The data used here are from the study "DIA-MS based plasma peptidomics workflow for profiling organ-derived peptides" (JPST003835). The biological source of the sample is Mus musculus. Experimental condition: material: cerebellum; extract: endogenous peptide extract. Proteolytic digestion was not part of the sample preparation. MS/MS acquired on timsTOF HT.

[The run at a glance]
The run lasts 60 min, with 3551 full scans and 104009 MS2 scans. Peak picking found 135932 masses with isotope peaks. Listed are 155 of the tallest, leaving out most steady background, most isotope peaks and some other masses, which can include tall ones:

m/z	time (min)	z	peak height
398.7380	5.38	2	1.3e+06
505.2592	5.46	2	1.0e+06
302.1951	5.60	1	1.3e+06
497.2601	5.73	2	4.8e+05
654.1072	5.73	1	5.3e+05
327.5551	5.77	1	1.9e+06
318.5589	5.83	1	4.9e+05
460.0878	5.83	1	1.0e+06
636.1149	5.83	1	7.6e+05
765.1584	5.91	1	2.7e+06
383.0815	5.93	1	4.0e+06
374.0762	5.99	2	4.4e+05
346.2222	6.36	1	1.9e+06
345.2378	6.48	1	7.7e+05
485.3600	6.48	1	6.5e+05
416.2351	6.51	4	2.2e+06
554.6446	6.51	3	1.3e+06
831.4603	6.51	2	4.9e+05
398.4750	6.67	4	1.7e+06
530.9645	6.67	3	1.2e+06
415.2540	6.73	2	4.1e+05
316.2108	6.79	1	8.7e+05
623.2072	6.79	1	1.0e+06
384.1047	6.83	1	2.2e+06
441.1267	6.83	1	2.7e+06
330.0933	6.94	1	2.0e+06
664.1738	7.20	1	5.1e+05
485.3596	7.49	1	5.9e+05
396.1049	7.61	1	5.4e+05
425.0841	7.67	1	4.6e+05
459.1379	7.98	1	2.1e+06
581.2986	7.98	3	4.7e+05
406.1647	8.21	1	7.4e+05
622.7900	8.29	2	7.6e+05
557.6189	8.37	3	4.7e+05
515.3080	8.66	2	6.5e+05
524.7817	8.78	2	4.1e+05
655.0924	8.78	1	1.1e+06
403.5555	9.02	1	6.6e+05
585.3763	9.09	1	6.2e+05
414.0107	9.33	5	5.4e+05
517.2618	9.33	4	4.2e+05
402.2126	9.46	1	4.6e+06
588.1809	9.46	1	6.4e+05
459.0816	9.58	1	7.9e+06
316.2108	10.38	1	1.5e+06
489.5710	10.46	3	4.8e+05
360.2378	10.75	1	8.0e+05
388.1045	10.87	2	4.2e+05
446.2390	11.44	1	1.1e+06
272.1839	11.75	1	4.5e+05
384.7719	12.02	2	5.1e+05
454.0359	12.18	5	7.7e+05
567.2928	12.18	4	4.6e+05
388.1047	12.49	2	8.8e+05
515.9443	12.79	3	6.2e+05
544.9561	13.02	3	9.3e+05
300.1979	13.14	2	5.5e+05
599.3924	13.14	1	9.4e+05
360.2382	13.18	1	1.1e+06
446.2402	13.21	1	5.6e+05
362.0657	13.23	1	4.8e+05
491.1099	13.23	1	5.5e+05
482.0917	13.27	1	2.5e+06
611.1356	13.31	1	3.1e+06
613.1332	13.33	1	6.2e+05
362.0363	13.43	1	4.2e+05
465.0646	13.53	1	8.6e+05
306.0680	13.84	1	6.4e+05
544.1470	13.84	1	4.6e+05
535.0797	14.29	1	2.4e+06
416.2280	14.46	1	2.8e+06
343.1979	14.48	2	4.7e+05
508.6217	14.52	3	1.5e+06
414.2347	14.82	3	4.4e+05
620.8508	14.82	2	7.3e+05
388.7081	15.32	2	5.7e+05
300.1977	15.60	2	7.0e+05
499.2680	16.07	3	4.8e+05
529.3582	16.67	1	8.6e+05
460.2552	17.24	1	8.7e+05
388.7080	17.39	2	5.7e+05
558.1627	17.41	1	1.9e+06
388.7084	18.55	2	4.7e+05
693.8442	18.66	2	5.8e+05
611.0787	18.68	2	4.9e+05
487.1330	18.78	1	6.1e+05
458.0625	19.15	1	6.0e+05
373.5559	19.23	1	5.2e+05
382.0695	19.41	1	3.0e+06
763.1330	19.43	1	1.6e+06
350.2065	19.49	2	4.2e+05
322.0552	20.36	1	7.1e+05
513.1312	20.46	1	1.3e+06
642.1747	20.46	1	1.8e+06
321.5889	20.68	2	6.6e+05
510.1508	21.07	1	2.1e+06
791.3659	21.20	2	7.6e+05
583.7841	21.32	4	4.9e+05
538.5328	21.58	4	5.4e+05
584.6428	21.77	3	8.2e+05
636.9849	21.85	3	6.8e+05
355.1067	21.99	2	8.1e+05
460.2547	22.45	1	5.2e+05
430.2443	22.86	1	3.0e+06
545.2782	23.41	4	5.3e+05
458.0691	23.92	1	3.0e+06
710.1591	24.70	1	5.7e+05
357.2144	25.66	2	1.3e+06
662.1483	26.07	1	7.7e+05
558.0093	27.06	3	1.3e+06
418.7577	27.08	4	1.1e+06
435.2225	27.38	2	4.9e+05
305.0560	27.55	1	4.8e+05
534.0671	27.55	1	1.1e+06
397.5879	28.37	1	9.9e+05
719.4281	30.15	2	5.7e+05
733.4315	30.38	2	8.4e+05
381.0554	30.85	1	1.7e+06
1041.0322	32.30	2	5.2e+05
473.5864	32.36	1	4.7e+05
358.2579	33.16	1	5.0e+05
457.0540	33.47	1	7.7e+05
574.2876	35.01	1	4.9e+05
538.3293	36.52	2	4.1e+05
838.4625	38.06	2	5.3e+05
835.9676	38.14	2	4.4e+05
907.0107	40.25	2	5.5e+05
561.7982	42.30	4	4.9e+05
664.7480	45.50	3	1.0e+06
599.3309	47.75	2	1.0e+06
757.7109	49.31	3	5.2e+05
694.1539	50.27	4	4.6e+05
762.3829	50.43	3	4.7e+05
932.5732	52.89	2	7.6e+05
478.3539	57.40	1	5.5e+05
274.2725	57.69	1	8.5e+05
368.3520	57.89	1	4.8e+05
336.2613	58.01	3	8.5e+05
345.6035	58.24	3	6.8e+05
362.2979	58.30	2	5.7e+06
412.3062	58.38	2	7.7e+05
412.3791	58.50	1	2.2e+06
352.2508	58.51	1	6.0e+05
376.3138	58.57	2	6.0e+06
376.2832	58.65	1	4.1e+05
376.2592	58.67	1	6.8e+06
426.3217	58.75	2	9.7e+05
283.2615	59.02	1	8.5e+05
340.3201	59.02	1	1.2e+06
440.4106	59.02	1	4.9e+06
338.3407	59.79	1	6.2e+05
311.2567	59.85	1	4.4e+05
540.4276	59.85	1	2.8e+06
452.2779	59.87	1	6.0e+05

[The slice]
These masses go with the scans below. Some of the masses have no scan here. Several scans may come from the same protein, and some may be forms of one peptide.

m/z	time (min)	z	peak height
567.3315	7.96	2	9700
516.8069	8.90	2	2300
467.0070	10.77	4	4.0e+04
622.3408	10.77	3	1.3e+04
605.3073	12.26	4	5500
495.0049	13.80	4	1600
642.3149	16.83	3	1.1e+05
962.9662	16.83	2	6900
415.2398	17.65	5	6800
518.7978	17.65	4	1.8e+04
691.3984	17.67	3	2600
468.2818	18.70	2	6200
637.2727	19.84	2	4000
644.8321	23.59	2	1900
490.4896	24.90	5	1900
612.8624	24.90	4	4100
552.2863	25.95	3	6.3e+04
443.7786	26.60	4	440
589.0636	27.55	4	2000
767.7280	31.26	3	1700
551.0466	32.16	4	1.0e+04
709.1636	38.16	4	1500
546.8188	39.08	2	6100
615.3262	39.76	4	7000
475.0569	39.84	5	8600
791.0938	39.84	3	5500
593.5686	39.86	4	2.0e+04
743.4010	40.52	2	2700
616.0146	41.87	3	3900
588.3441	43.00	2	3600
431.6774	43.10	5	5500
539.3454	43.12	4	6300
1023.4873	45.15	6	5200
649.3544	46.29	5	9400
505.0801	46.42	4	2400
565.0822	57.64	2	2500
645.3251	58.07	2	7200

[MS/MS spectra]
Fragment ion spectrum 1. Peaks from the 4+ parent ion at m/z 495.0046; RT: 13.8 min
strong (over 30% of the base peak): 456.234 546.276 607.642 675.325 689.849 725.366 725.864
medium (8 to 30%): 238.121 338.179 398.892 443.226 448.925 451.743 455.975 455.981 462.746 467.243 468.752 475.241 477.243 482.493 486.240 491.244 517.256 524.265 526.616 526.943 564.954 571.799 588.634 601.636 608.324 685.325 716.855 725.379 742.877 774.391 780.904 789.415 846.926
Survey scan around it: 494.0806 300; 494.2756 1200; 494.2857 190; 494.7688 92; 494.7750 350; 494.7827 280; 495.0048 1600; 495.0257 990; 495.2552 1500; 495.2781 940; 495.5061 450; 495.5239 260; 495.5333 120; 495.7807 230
Top candidate: GVGADKAYGRDIVEAHYR
Estimated confidence: 0.99
Ion assignments: y2 (338.179) | y3 (475.241) | y3(2+) (238.121) | y4 (546.276) | y5 (675.325) | y6 (774.391) | y10(2+) (608.324) | y11(2+) (689.849) | y12(2+) (725.366) | y13(2+) (789.415) | y13(3+) (526.616) | y14(2+) (846.926) | y14(3+) (564.954) | y15(3+) (588.634) | y16(3+) (607.642) | y16(4+) (455.981) | b17(3+) (601.636) | y12-NH3(2+) (716.855) | y13-NH3(2+) (780.904) | b15-H2O(2+) (742.877) | y12(2+) 13C (725.864)

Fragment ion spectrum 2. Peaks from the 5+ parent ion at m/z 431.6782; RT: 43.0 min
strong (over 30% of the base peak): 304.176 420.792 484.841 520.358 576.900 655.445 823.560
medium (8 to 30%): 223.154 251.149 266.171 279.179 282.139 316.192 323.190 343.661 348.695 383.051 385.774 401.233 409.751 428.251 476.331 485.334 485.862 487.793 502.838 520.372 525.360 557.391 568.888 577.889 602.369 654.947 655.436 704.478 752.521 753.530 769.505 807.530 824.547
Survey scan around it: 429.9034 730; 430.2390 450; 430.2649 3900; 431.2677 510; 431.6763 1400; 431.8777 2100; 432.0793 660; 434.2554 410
Top candidate: HLAPKAEVGVIAKALVRLLR
Estimated confidence: 0.90
Ion assignments: y4 (557.391) | y7(2+) (420.792) | y8(2+) (484.841) | y9(2+) (520.358) | y10(2+) (576.900) | y12(2+) (654.947) | y13(2+) (704.478) | b2 (251.149) | y6-NH3 (752.521) | y7-NH3 (823.560) | y8-NH3(2+) (476.331) | b3-H2O (304.176) | b4-H2O (401.233) | a2 (223.154) | internal KAEV (428.251) | y12(2+) 13C (655.445)

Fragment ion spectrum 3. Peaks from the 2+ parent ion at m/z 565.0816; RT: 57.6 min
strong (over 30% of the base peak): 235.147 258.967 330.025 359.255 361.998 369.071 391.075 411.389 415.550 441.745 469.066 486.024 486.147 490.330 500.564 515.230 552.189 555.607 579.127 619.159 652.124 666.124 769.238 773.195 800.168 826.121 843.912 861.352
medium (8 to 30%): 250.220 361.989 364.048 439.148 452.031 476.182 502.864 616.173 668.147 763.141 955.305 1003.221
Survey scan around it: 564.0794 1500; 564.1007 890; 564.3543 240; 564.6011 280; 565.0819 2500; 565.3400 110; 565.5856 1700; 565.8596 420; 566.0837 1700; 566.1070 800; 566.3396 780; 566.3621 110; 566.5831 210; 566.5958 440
Top candidate: not identified

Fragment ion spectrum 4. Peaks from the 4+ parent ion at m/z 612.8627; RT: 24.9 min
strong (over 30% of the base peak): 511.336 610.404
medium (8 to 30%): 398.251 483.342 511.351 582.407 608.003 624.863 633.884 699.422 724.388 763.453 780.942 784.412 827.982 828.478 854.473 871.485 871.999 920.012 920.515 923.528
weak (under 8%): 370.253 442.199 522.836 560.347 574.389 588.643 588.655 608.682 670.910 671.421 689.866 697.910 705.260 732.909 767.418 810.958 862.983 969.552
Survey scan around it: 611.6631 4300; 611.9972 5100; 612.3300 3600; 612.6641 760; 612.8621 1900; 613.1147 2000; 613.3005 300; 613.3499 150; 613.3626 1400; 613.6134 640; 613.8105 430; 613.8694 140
Top candidate: RQLIVPSEQGGALSRHAKKLFL
Estimated confidence: 0.90
Ion assignments: y12(2+) (670.910) | y13(2+) (699.422) | y14(2+) (763.453) | y15(2+) (827.982) | y16(2+) (871.485) | y17(2+) (920.012) | y18(2+) (969.552) | b3 (398.251) | b4 (511.336) | b5 (610.404) | b8 (923.528) | y11-NH3(2+) (633.884) | y16-NH3(2+) (862.983) | a3 (370.253) | a4 (483.342) | a5 (582.407) | y15(2+) 13C (828.478)

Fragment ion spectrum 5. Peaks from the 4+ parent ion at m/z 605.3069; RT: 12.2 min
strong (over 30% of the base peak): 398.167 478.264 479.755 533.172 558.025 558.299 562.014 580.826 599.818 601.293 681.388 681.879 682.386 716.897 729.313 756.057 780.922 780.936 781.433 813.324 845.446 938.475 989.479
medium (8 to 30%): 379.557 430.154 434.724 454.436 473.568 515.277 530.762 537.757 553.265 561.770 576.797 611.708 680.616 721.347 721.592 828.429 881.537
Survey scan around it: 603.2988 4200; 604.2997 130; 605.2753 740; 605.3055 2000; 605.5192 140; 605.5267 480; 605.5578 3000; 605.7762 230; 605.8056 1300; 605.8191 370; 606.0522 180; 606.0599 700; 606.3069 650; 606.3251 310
Top candidate: NGKDQDAEQAPEYRGRTELLK
Estimated confidence: 0.90
Ion assignments: y11(2+) (681.388) | y12(2+) (716.897) | y12(3+) (478.264) | y13(2+) (780.922) | y14(2+) (845.446) | y16(2+) (938.475) | y20(4+) (576.797) | b7 (729.313) | b4-NH3 (398.167) | internal DQDA (430.154)

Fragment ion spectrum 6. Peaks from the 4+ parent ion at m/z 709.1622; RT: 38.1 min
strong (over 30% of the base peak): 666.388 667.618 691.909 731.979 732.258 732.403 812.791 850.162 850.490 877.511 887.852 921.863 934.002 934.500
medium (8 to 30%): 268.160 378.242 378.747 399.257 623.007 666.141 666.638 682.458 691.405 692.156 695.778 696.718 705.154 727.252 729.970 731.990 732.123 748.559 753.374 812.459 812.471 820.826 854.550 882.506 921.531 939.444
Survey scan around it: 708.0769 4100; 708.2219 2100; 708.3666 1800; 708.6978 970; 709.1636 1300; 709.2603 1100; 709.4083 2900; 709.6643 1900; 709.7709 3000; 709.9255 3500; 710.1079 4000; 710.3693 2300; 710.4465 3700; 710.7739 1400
Top candidate: ATLLSLRVLPEFKKKAVWTRAYGW
Estimated confidence: 0.90
Ion assignments: y6 (753.374) | y7 (939.444) | y15(2+) (934.002) | y15(3+) (623.007) | y20(3+) (812.459) | y21(3+) (850.162) | y22(3+) (887.852) | y22(4+) (666.141) | y23(3+) (921.531) | y23(4+) (691.405) | b4 (399.257) | b7(2+) (378.242) | b8 (854.550) | y22(4+) 13C (666.388) | y22(4+) 13C2 (666.638) | y20(3+) 13C (812.791) | y21(3+) 13C (850.490) | y23(3+) 13C (921.863) | y15(2+) 13C (934.500)

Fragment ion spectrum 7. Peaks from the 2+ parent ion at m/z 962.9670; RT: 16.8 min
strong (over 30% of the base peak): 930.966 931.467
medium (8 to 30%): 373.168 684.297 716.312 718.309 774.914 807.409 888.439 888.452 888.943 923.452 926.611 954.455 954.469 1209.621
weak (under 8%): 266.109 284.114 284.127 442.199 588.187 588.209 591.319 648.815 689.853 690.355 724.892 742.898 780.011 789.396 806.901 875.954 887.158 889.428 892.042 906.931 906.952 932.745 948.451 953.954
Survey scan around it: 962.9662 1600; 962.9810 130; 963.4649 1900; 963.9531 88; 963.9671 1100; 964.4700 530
Top candidate: (ac)-ATSASSHLNKGIKQM(ox)YM
Estimated confidence: 0.90
Ion assignments: y4 (588.209) | y5 (716.312) | y11(2+) (689.853) | b4 (373.168) | b7 (684.297) | b12 (1209.621) | b15(2+) (806.901) | b16(2+) (888.439) | b3-H2O (284.127) | b5-H2O (442.199) | b14-NH3(2+) (724.892) | parent-CH4SO(2+) (930.966) | parent-H2O(2+) (953.954) | parent-NH3(2+) (954.455) | y11(2+) 13C (690.355) | b16(2+) 13C (888.943) | parent-CH4SO(2+) 13C (931.467)

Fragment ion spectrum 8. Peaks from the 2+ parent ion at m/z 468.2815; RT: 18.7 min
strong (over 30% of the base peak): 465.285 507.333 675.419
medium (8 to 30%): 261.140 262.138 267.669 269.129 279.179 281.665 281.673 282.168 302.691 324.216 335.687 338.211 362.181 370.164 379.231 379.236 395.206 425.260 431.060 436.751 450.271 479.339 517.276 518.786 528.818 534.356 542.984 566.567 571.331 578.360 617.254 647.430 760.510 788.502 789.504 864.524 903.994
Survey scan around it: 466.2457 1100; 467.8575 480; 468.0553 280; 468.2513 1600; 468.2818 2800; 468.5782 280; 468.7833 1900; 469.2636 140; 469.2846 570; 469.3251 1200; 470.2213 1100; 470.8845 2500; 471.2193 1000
Top candidate: APKPAPILE
Estimated confidence: 0.85
Other candidates: APKPAPLLE (confidence 0.10)
Ion assignments (top candidate): y2 (261.140) | y8 (864.524) | b5 (465.285) | b6(2+) (281.673) | b7 (675.419) | b7(2+) (338.211) | b8 (788.502) | b3-H2O (279.179) | a8 (760.510) | internal PAPI (379.236)

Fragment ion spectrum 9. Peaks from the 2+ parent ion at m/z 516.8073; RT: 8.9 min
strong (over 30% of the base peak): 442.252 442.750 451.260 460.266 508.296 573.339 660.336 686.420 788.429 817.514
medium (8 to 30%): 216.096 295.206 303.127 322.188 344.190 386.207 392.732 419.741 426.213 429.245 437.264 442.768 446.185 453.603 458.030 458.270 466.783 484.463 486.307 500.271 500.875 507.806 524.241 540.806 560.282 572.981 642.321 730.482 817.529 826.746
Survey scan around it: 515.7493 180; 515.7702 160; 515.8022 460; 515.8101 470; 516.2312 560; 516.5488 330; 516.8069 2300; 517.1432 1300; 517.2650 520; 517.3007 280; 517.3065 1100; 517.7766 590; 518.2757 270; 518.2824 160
Top candidate: TNSKQTKLL
Estimated confidence: 0.99
Ion assignments: y6 (730.482) | y7 (817.514) | b2 (216.096) | b3 (303.127) | b6 (660.336) | b7 (788.429) | b8(2+) (451.260) | b6-H2O (642.321) | b7-NH3(2+) (386.207) | b8-H2O(2+) (442.252) | b8-NH3(2+) (442.750) | parent-H2O(2+) (507.806) | parent-NH3(2+) (508.296) | internal KQTK (486.307)

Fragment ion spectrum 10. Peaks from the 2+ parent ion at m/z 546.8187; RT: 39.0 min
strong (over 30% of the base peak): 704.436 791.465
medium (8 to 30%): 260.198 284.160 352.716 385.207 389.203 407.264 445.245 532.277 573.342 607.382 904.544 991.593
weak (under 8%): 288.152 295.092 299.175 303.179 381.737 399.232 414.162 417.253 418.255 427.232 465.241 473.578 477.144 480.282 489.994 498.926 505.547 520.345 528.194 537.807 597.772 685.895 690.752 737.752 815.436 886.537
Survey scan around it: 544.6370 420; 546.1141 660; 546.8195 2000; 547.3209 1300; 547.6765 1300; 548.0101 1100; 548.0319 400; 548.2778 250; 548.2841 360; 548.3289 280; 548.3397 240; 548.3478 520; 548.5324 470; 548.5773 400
Top candidate: TSLSPSIFKL
Estimated confidence: 0.99
Ion assignments: y2 (260.198) | y3 (407.264) | y4 (520.345) | y5 (607.382) | y6 (704.436) | y6(2+) (352.716) | y7 (791.465) | y8 (904.544) | y9 (991.593) | b4 (389.203) | y8-H2O (886.537) | b3-H2O (284.160) | b8-H2O (815.436) | parent-H2O(2+) (537.807) | internal SLSP (385.207) | internal PSIF (445.245) | internal PSIFK (573.342)

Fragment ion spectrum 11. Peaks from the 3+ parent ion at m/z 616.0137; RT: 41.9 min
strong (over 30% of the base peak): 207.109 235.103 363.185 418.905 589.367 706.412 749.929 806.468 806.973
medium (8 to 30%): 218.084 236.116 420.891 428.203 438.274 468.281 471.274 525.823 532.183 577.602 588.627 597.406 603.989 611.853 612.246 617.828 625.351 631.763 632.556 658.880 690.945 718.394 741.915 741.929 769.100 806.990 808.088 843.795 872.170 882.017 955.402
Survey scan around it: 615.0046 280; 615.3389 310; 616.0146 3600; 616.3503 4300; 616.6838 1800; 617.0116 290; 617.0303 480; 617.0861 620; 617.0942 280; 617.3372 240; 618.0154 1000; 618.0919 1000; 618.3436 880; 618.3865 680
Top candidate: SFLSPNQILKLEIKTD
Estimated confidence: 0.90
Ion assignments: y3 (363.185) | y6 (718.394) | y12(2+) (706.412) | y13(2+) (749.929) | b2 (235.103) | b14(2+) (806.468) | a2 (207.109) | b14(2+) 13C (806.973)

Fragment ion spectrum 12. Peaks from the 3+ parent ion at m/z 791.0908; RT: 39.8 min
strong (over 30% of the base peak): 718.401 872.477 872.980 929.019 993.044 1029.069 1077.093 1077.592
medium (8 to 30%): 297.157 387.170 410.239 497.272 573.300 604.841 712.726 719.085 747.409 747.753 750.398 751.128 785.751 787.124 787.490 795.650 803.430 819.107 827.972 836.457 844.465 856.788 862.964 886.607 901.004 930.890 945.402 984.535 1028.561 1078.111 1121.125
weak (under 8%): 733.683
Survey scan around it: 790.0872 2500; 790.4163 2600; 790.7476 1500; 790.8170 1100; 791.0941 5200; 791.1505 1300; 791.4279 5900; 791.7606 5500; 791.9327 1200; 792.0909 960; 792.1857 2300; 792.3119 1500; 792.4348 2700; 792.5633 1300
Top candidate: MSPAQLGTTIYKEFEKRKML
Estimated confidence: 0.90
Ion assignments: y9(2+) (604.841) | y14(2+) (872.477) | y15(2+) (929.019) | y16(2+) (993.044) | y17(2+) (1028.561) | y18(2+) (1077.093) | y18(3+) (718.401) | y19(3+) (747.409) | b4 (387.170) | y16-NH3(2+) (984.535) | internal PAQ (297.157) | internal PAQL (410.239) | y14(2+) 13C (872.980) | y18(2+) 13C (1077.592)

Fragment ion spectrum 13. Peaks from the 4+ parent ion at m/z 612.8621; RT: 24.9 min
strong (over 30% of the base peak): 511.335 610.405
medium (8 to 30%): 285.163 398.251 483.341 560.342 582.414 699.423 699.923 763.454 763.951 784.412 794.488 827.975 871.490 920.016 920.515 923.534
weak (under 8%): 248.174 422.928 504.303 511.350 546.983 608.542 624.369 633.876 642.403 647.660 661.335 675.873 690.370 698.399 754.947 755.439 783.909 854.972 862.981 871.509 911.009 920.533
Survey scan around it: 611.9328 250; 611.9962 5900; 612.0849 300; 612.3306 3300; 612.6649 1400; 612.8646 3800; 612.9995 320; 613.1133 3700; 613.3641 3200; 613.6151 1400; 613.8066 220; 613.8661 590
The same precursor as scan 4 and at about the same time. Recurring here: scan 4's b4, b5, b8, y13(2+), y14(2+), y15(2+), y16(2+) and y17(2+).
Top candidate: RQLIVPSEQGGALSRHAKKLFL
Estimated confidence: 0.90
Ion assignments: y11(2+) (642.403) | y13(2+) (699.423) | y14(2+) (763.454) | y15(2+) (827.975) | y16(2+) (871.490) | y17(2+) (920.016) | b2 (285.163) | b3 (398.251) | b4 (511.335) | b5 (610.405) | b7 (794.488) | b8 (923.534) | y14-NH3(2+) (754.947) | y16-NH3(2+) (862.981) | y17-H2O(2+) (911.009) | a4 (483.341) | y13(2+) 13C (699.923) | y14(2+) 13C (763.951) | y17(2+) 13C (920.515)

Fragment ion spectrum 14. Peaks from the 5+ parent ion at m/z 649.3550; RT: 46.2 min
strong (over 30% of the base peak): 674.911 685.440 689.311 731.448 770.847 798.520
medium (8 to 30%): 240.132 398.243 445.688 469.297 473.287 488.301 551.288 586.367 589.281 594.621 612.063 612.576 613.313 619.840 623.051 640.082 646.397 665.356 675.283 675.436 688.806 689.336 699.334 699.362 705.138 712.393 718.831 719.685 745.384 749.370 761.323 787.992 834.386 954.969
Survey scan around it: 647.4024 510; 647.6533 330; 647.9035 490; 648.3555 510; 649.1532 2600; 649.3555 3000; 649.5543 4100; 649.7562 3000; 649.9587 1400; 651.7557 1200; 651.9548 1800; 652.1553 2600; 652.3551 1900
Top candidate: unknown

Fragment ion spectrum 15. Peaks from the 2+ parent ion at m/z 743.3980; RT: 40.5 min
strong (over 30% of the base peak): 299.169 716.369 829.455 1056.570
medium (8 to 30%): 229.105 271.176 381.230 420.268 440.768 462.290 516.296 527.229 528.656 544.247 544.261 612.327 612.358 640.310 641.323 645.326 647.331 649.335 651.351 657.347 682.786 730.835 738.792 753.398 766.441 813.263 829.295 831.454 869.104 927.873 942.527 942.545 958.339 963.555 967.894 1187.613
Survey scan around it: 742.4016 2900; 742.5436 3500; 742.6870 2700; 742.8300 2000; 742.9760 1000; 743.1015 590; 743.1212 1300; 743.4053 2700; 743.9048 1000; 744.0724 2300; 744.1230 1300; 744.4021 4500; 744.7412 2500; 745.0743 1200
Top candidate: ANLMNLLAENGRLG
Estimated confidence: 0.99
Ion assignments: y5 (516.296) | y6 (645.326) | y7 (716.369) | y8 (829.455) | y9 (942.545) | y10 (1056.570) | y11 (1187.613) | b3 (299.169) | b5 (544.261) | b6 (657.347) | b12(2+) (649.335) | b5-NH3 (527.229) | b6-NH3 (640.310) | b7-NH3 (753.398) | a3 (271.176)

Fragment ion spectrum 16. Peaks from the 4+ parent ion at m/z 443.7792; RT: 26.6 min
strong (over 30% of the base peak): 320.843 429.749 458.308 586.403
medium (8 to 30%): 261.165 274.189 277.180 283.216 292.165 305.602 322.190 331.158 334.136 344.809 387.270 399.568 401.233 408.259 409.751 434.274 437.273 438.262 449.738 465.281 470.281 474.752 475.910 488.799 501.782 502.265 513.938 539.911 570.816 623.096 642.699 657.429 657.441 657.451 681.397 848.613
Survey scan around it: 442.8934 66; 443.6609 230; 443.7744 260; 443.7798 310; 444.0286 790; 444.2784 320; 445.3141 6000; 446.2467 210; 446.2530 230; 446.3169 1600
Top candidate: HLAPKAEVGVIAKALVR
Estimated confidence: 0.90
Ion assignments: y2 (274.189) | y3 (387.270) | y4 (458.308) | y5 (586.403) | y6 (657.441) | b3 (322.190) | b4-H2O (401.233)

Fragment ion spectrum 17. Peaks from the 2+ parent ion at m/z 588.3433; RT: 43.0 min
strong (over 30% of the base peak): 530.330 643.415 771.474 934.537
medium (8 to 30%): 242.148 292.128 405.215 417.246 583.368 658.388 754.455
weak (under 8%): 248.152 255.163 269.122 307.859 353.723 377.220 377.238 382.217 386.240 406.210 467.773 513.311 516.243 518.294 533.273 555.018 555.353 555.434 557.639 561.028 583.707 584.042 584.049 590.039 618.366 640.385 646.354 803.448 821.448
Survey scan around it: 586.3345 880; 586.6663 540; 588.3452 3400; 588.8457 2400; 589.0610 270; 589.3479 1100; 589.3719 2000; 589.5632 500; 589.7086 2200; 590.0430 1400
Top candidate: GALYQLIERI
Estimated confidence: 0.99
Ion assignments: y3 (417.246) | y4 (530.330) | y5 (643.415) | y6 (771.474) | y6(2+) (386.240) | y7 (934.537) | y7(2+) (467.773) | b3 (242.148) | b4 (405.215) | b5 (533.273) | b6 (646.354) | y6-H2O(2+) (377.238) | b5-NH3 (516.243) | a4 (377.220) | a6 (618.366) | internal YQ (292.128)

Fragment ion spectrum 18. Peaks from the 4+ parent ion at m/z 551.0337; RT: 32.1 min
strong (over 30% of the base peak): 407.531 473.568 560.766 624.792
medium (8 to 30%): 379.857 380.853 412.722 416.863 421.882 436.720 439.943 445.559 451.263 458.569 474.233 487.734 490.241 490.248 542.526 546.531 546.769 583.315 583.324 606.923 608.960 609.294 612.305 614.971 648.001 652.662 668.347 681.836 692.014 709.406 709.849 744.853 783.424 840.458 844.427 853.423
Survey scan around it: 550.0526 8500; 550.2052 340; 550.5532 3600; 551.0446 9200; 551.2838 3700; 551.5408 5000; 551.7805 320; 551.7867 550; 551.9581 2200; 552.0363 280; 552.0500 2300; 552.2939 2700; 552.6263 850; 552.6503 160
Top candidate: SSFKDRDHFQLGSLSHLLN
Estimated confidence: 0.90
Ion assignments: y5 (583.324) | y8 (840.458) | b9(2+) (560.766) | b10(2+) (624.792) | b10(3+) (416.863) | b12(2+) (709.849) | b12(3+) (473.568) | b15(2+) (853.423) | b16(3+) (614.971) | b17(3+) (652.662) | b13-NH3(2+) (744.853) | b15-H2O(2+) (844.427) | parent-H2O(4+) (546.531)

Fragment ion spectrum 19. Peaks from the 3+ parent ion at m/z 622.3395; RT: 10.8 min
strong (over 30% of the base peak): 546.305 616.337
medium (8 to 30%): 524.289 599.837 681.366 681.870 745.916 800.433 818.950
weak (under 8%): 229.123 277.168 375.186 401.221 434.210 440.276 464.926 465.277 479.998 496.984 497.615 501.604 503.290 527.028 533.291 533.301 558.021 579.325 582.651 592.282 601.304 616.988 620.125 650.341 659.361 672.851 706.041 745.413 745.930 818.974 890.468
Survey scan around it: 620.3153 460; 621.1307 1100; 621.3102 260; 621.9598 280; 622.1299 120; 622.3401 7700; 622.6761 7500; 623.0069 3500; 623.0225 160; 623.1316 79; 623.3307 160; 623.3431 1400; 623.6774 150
Top candidate: EVFKYNRKPAETNLR
Estimated confidence: 0.90
Ion assignments: y4 (503.290) | y7 (800.433) | y10(2+) (599.837) | y11(2+) (681.366) | y12(2+) (745.413) | y13(2+) (818.950) | y13(3+) (546.305) | y14(3+) (579.325) | b2 (229.123) | b8(2+) (533.291) | b11(2+) (681.870) | b8-H2O(2+) (524.289) | b11-H2O(2+) (672.851) | parent-H2O(3+) (616.337) | y12(2+) 13C (745.916)

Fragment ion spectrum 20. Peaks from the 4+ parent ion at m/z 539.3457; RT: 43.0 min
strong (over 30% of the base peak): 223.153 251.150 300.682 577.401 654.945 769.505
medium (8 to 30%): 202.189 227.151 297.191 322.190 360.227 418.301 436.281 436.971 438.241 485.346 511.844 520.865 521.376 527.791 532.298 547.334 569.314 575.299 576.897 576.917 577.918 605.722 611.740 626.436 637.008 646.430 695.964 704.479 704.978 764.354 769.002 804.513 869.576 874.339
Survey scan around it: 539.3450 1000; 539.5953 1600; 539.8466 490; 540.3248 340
Same neutral mass as scan 2, in a different charge state and at about the same time. Recurring here: scan 2's b2, y10(2+), y12(2+) and y13(2+).
Top candidate: HLAPKAEVGVIAKALVRLLR
Estimated confidence: 0.90
Ion assignments: y10(2+) (576.897) | y11(2+) (626.436) | y12(2+) (654.945) | y12(3+) (436.971) | y13(2+) (704.479) | y14(2+) (769.002) | y15(2+) (804.513) | y17(3+) (611.740) | b2 (251.150) | b3 (322.190) | b5 (547.334) | y9-NH3(2+) (511.844) | y12-NH3(2+) (646.430) | y13-NH3(2+) (695.964) | b6-H2O(2+) (300.682) | a2 (223.153) | internal APK (297.191) | y13(2+) 13C (704.978)

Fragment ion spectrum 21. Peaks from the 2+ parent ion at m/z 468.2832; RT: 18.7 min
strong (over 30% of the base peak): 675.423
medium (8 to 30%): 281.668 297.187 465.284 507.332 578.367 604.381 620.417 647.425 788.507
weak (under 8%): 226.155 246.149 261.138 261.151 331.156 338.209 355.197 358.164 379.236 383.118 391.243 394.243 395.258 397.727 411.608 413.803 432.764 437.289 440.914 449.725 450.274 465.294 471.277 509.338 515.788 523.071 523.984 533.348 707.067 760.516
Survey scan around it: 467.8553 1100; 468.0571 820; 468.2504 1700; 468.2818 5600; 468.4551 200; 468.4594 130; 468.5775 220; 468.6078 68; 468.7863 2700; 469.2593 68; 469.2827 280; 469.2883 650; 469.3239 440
The same precursor as scan 8 and at about the same time. Shared peaks include scan 8's b5, b6(2+), b7, b7(2+), b8 and y2.
Top candidate: APKPAPILE
Estimated confidence: 0.90
Other candidates: APKPAPLLE (confidence 0.10)
Ion assignments (top candidate): y2 (261.138) | y4 (471.277) | y8(2+) (432.764) | b3 (297.187) | b4 (394.243) | b5 (465.284) | b6(2+) (281.668) | b7 (675.423) | b7(2+) (338.209) | b8 (788.507) | a7 (647.425) | internal PK (226.155) | internal PKPAPI (604.381)

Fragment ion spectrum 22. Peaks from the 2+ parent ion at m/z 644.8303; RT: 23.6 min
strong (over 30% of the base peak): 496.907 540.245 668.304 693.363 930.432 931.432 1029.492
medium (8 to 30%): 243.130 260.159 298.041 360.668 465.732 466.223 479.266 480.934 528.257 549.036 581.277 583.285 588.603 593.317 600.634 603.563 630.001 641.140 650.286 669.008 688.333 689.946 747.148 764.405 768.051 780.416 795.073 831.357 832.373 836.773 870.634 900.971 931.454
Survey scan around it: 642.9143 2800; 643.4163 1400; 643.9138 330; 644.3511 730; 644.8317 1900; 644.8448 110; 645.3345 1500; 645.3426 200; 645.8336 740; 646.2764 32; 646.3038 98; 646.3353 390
Top candidate: SHSEVQYVVLQ
Estimated confidence: 0.99
Ion assignments: y2 (260.159) | b5 (540.245) | b6 (668.304) | b7 (831.357) | b8 (930.432) | b9 (1029.492) | y2-NH3 (243.130) | b6-H2O (650.286) | b8 13C (931.432)

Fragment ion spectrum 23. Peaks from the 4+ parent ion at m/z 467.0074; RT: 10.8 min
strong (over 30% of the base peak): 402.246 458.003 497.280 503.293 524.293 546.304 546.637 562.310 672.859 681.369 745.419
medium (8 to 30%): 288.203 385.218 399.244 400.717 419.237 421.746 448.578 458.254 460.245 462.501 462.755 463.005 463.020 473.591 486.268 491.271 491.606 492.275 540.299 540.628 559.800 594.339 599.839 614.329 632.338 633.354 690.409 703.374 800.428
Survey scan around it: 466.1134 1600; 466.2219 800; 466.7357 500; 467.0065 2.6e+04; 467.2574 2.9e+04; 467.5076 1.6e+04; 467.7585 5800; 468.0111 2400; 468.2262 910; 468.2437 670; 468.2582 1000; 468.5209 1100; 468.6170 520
The same neutral mass as scan 19, at another charge and at about the same time. Shared peaks include that scan's y4, y7, y10(2+), y11(2+), y12(2+) and y13(3+).
Top candidate: EVFKYNRKPAETNLR
Estimated confidence: 0.99
Ion assignments: y2 (288.203) | y3 (402.246) | y4 (503.293) | y5 (632.338) | y6 (703.374) | y7 (800.428) | y7(2+) (400.717) | y10(2+) (599.839) | y11(2+) (681.369) | y12(2+) (745.419) | y12(3+) (497.280) | y13(3+) (546.304) | y3-NH3 (385.218) | y5-H2O (614.329) | b4-H2O (486.268) | b7-H2O(2+) (460.245) | b8-H2O(2+) (524.293) | b11-H2O(2+) (672.859) | parent-H2O(4+) (462.501) | internal NRK (399.244) | internal KYNR (562.310) | parent-H2O(4+) 13C (462.755) | parent-H2O(4+) 13C2 (463.005) | y13(3+) 13C (546.637)

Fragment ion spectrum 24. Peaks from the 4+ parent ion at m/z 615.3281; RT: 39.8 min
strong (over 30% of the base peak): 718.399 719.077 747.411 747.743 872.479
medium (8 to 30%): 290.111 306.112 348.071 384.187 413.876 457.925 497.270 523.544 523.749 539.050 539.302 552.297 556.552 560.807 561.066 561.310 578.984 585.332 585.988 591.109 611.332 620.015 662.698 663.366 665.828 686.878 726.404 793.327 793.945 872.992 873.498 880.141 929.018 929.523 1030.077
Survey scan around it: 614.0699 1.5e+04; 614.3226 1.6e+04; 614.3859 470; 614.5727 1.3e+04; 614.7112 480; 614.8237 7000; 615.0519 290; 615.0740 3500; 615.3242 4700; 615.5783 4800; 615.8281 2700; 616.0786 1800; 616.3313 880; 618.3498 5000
Compared with scan 12, this peptide measures about 87.03 Da heavier. Shared peaks include that scan's y14(2+), y15(2+), y18(3+) and y19(3+).
Top candidate: SMSPAQLGTTIYKEFEKRKML
Estimated confidence: 0.90
Ion assignments: y10(3+) (457.925) | y14(2+) (872.479) | y15(2+) (929.018) | y18(3+) (718.399) | y18(4+) (539.050) | y19(3+) (747.411) | y19(4+) (560.807) | b3 (306.112) | internal SPAQ (384.187) | y18(4+) 13C (539.302) | y19(3+) 13C (747.743) | y15(2+) 13C (929.523)

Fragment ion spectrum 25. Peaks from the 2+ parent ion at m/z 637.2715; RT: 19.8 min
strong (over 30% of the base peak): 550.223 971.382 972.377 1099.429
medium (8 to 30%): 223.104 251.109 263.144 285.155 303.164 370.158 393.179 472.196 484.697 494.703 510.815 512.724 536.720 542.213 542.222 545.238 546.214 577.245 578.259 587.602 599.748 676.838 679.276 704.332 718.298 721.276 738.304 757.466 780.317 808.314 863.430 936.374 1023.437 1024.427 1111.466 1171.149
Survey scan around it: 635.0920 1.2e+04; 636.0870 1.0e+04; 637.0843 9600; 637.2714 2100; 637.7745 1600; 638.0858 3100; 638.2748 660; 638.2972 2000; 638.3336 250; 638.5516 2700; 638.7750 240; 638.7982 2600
Top candidate: YSMGMHTYQVG
Estimated confidence: 0.99
Ion assignments: y3 (303.164) | y6 (704.332) | y9 (1023.437) | b7 (808.314) | b8 (971.382) | b9 (1099.429) | b9(2+) (550.223) | b10(2+) (599.748) | y3-H2O (285.155) | a2 (223.104) | a7 (780.317) | b8 13C (972.377)

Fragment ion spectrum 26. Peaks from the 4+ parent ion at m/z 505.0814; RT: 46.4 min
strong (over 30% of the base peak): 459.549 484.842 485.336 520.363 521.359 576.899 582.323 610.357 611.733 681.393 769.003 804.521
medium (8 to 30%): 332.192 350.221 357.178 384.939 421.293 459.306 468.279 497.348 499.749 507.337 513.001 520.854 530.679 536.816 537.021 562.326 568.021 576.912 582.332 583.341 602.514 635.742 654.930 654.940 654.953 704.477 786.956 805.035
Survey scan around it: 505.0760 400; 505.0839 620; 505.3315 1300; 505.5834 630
Compared with scan 20, the neutral mass is about 137.06 Da lighter. Shared peaks include scan 20's y10(2+), y12(2+), y13(2+), y14(2+), y15(2+) and y17(3+).
Top candidate: LAPKAEVGVIAKALVRLLR
Estimated confidence: 0.90
Ion assignments: y8(2+) (484.842) | y9(2+) (520.363) | y10(2+) (576.899) | y10(3+) (384.939) | y12(2+) (654.940) | y13(2+) (704.477) | y14(2+) (769.003) | y14(3+) (513.001) | y15(2+) (804.521) | y17(3+) (611.733) | b6 (610.357) | internal AEVG (357.178) | internal PKAEVG (582.323)

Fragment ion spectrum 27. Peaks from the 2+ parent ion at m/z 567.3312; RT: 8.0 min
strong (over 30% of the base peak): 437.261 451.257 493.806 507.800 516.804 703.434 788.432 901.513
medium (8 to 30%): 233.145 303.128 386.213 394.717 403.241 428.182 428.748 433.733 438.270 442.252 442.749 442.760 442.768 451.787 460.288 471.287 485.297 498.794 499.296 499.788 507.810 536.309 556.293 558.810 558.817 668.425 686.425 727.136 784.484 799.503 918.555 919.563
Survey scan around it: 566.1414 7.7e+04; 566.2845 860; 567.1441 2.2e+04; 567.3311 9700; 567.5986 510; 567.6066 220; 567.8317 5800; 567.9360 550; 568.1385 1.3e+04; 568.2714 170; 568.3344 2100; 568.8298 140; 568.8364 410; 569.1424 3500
Relative to scan 9, this peptide measures about 101.05 Da heavier. Recurring here: that scan's b3, b7 and b8(2+). Shifted by that mass: that scan's y7 to 918.555 (y8 here).
Top candidate: TNSKQTKLLT
Estimated confidence: 0.99
Ion assignments: y2 (233.145) | y6 (703.434) | y8 (918.555) | y9(2+) (516.804) | b3 (303.128) | b7 (788.432) | b7(2+) (394.717) | b8 (901.513) | b8(2+) (451.257) | b9(2+) (507.800) | b8-H2O(2+) (442.252) | b8-NH3(2+) (442.749) | b9-H2O(2+) (498.794) | b9-NH3(2+) (499.296) | parent-NH3(2+) (558.817) | y8 13C (919.563)

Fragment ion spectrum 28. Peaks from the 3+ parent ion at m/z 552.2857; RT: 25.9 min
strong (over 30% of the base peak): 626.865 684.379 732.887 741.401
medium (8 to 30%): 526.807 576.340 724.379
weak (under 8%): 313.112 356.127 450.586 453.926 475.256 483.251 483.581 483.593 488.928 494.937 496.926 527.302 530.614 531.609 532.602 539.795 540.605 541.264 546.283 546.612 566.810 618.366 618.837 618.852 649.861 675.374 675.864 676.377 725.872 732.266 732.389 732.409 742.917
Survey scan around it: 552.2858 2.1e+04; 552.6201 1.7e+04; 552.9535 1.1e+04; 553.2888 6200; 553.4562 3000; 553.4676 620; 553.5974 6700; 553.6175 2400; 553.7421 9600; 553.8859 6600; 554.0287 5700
Top candidate: (ac)-MNDTVTIRTRKFM
Estimated confidence: 0.45
Other candidates: (ac)-MNDTVTLRTRKFM (confidence 0.45)
Ion assignments (top candidate): y8(2+) (526.807) | y9(2+) (576.340) | y10(2+) (626.865) | y11(2+) (684.379) | y12(2+) (741.401) | y11-H2O(2+) (675.374) | y11-NH3(2+) (675.864) | y12-H2O(2+) (732.389) | y12-NH3(2+) (732.887) | parent-H2O(3+) (546.283) | parent-NH3(3+) (546.612)

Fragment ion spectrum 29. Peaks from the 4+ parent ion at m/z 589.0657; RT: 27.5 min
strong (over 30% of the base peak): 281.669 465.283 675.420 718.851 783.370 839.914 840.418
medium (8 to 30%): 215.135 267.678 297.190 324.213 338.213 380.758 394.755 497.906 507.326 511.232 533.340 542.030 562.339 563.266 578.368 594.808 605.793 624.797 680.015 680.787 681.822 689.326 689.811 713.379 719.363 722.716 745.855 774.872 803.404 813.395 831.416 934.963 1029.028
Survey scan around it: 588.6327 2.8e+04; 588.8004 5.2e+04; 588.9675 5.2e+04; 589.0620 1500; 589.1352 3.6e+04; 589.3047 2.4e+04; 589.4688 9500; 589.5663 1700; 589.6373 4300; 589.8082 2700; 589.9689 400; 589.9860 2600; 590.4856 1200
Against scan 21, this peptide measures about 1417.68 Da heavier. Shared peaks include scan 21's b3, b5, b6(2+), b7 and b7(2+).
Top candidate: APKPAPILESSFKDRDHFQLG
Estimated confidence: 0.90
Ion assignments: y12(2+) (718.851) | y13(2+) (783.370) | y14(2+) (839.914) | y18(2+) (1029.028) | b3 (297.190) | b5 (465.283) | b6 (562.339) | b6(2+) (281.669) | b7 (675.420) | b7(2+) (338.213) | b8(2+) (394.755) | y14(2+) 13C (840.418)

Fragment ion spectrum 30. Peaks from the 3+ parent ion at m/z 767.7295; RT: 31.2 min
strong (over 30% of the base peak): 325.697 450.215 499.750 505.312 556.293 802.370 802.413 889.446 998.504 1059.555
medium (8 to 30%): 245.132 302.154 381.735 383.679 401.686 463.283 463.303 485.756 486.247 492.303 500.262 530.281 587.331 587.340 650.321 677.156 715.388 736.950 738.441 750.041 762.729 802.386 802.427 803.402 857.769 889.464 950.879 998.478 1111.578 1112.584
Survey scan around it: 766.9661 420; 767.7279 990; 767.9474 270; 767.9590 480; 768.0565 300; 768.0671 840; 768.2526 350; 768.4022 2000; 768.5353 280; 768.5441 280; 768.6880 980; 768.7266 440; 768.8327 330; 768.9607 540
Top candidate: (ac)-STARTENPVIMGLSSQNGQLR
Estimated confidence: 0.99
Ion assignments: y5 (587.331) | y6 (715.388) | y7 (802.413) | y8 (889.446) | y10 (1059.555) | y10(2+) (530.281) | b7 (802.370) | b7(2+) (401.686) | b8(2+) (450.215) | b9 (998.478) | b9(2+) (499.750) | b10 (1111.578) | b10(2+) (556.293) | b12(2+) (650.321) | internal IM (245.132) | internal IMG (302.154)

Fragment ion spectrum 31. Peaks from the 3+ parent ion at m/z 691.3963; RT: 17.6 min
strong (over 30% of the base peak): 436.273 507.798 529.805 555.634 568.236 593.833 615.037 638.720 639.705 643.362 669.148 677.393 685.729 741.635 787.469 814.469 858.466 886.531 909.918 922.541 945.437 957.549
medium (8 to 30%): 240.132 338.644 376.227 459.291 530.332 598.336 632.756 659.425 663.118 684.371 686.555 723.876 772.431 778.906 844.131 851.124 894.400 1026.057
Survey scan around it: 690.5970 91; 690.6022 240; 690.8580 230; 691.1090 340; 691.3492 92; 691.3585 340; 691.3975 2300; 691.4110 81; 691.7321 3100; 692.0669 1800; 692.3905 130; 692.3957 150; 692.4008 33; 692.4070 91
Top candidate: SAASKEKKLDQVEKELLR
Estimated confidence: 0.90
Ion assignments: y4 (530.332) | y6 (787.469) | y7 (886.531) | y8(2+) (507.798) | y13(2+) (814.469) | y16(2+) (957.549) | b10(2+) (529.805) | b11(2+) (593.833) | b12(2+) (643.362) | y11-NH3(2+) (677.393) | b7-H2O (684.371) | parent-NH3(3+) (685.729)

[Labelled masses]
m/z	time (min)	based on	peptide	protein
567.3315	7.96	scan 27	TNSKQTKLLT	Ap3b2 (or a close relative)
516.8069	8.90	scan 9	TNSKQTKLL	Ap3b2 (or a close relative)
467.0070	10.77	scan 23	EVFKYNRKPAETNLR	Glul
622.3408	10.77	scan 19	EVFKYNRKPAETNLR	Glul
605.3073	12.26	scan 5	NGKDQDAEQAPEYRGRTELLK	Mog
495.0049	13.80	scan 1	GVGADKAYGRDIVEAHYR	Glul
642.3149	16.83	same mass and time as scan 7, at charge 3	(ac)-ATSASSHLNKGIKQM(ox)YM	Glul
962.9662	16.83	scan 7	(ac)-ATSASSHLNKGIKQM(ox)YM	Glul
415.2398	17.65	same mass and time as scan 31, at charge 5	SAASKEKKLDQVEKELLR	Atp5po
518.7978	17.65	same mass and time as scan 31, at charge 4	SAASKEKKLDQVEKELLR	Atp5po
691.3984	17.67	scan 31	SAASKEKKLDQVEKELLR	Atp5po
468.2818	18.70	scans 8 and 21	APKPAPILE	Ap3b2 (or a close relative)
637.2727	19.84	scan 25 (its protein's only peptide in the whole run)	YSMGMHTYQVG	Ctss (rests on one peptide)
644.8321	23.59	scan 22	SHSEVQYVVLQ	Ap3b2
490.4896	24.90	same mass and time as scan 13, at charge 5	RQLIVPSEQGGALSRHAKKLFL	Ap3b2
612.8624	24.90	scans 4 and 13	RQLIVPSEQGGALSRHAKKLFL	Ap3b2
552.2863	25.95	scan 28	(ac)-MNDTVTIRTRKFM (I or L uncertain)	Rps24
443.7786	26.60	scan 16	HLAPKAEVGVIAKALVR	Ap3b2
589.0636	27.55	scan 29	APKPAPILESSFKDRDHFQLG	Ap3b2
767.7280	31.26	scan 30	(ac)-STARTENPVIMGLSSQNGQLR	Ddx6
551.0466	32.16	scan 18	SSFKDRDHFQLGSLSHLLN	Ap3b2
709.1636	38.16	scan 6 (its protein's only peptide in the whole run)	ATLLSLRVLPEFKKKAVWTRAYGW	Focad (rests on one peptide)
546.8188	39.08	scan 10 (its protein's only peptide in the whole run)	TSLSPSIFKL	von Willebrand factor A domain-containing protein 5A (Q8BGF0) (rests on one peptide)
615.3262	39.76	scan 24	SMSPAQLGTTIYKEFEKRKML	Suclg1
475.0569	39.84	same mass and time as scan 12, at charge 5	MSPAQLGTTIYKEFEKRKML	Suclg1
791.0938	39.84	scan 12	MSPAQLGTTIYKEFEKRKML	Suclg1
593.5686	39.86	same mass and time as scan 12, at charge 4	MSPAQLGTTIYKEFEKRKML	Suclg1
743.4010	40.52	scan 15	ANLMNLLAENGRLG	Atp5po
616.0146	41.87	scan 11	SFLSPNQILKLEIKTD	Atp5po
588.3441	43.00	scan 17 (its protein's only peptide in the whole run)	GALYQLIERI	Tll1 (rests on one peptide)
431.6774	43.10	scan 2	HLAPKAEVGVIAKALVRLLR	Ap3b2
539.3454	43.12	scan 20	HLAPKAEVGVIAKALVRLLR	Ap3b2
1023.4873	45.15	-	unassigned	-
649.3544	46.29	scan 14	unassigned	-
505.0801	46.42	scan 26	LAPKAEVGVIAKALVRLLR	Ap3b2
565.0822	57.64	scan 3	unassigned	-
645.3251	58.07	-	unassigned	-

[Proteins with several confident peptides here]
- Scans 1, 7, 19 and 23: 3 peptides of Glutamine synthetase (Glul, P15105). These scans cover residues 2-18, 100-114 and 164-181 of its 373 residues.
- Scans 2, 4, 8, 9, 13, 16, 18, 20, 21, 22, 26, 27 and 29: 10 peptides of AP-3 complex subunit beta-2 (Ap3b2, Q9JME5). These scans cover residues 330-360, 551-560 and 583-632 of its 1082 residues. 3 of the peptides could also come from a close relative.
- Scans 11, 15 and 31: 3 peptides of ATP synthase peripheral stalk subunit OSCP, mitochondrial (Atp5po, Q9DB20). These scans cover residues 47-64, 106-119 and 163-178 of its 213 residues.
- Scans 12 and 24: 2 peptides of Succinate--CoA ligase [ADP/GDP-forming] subunit alpha, mitochondrial (Suclg1, Q9WUM5). These scans cover residues 326-346 of its 346 residues.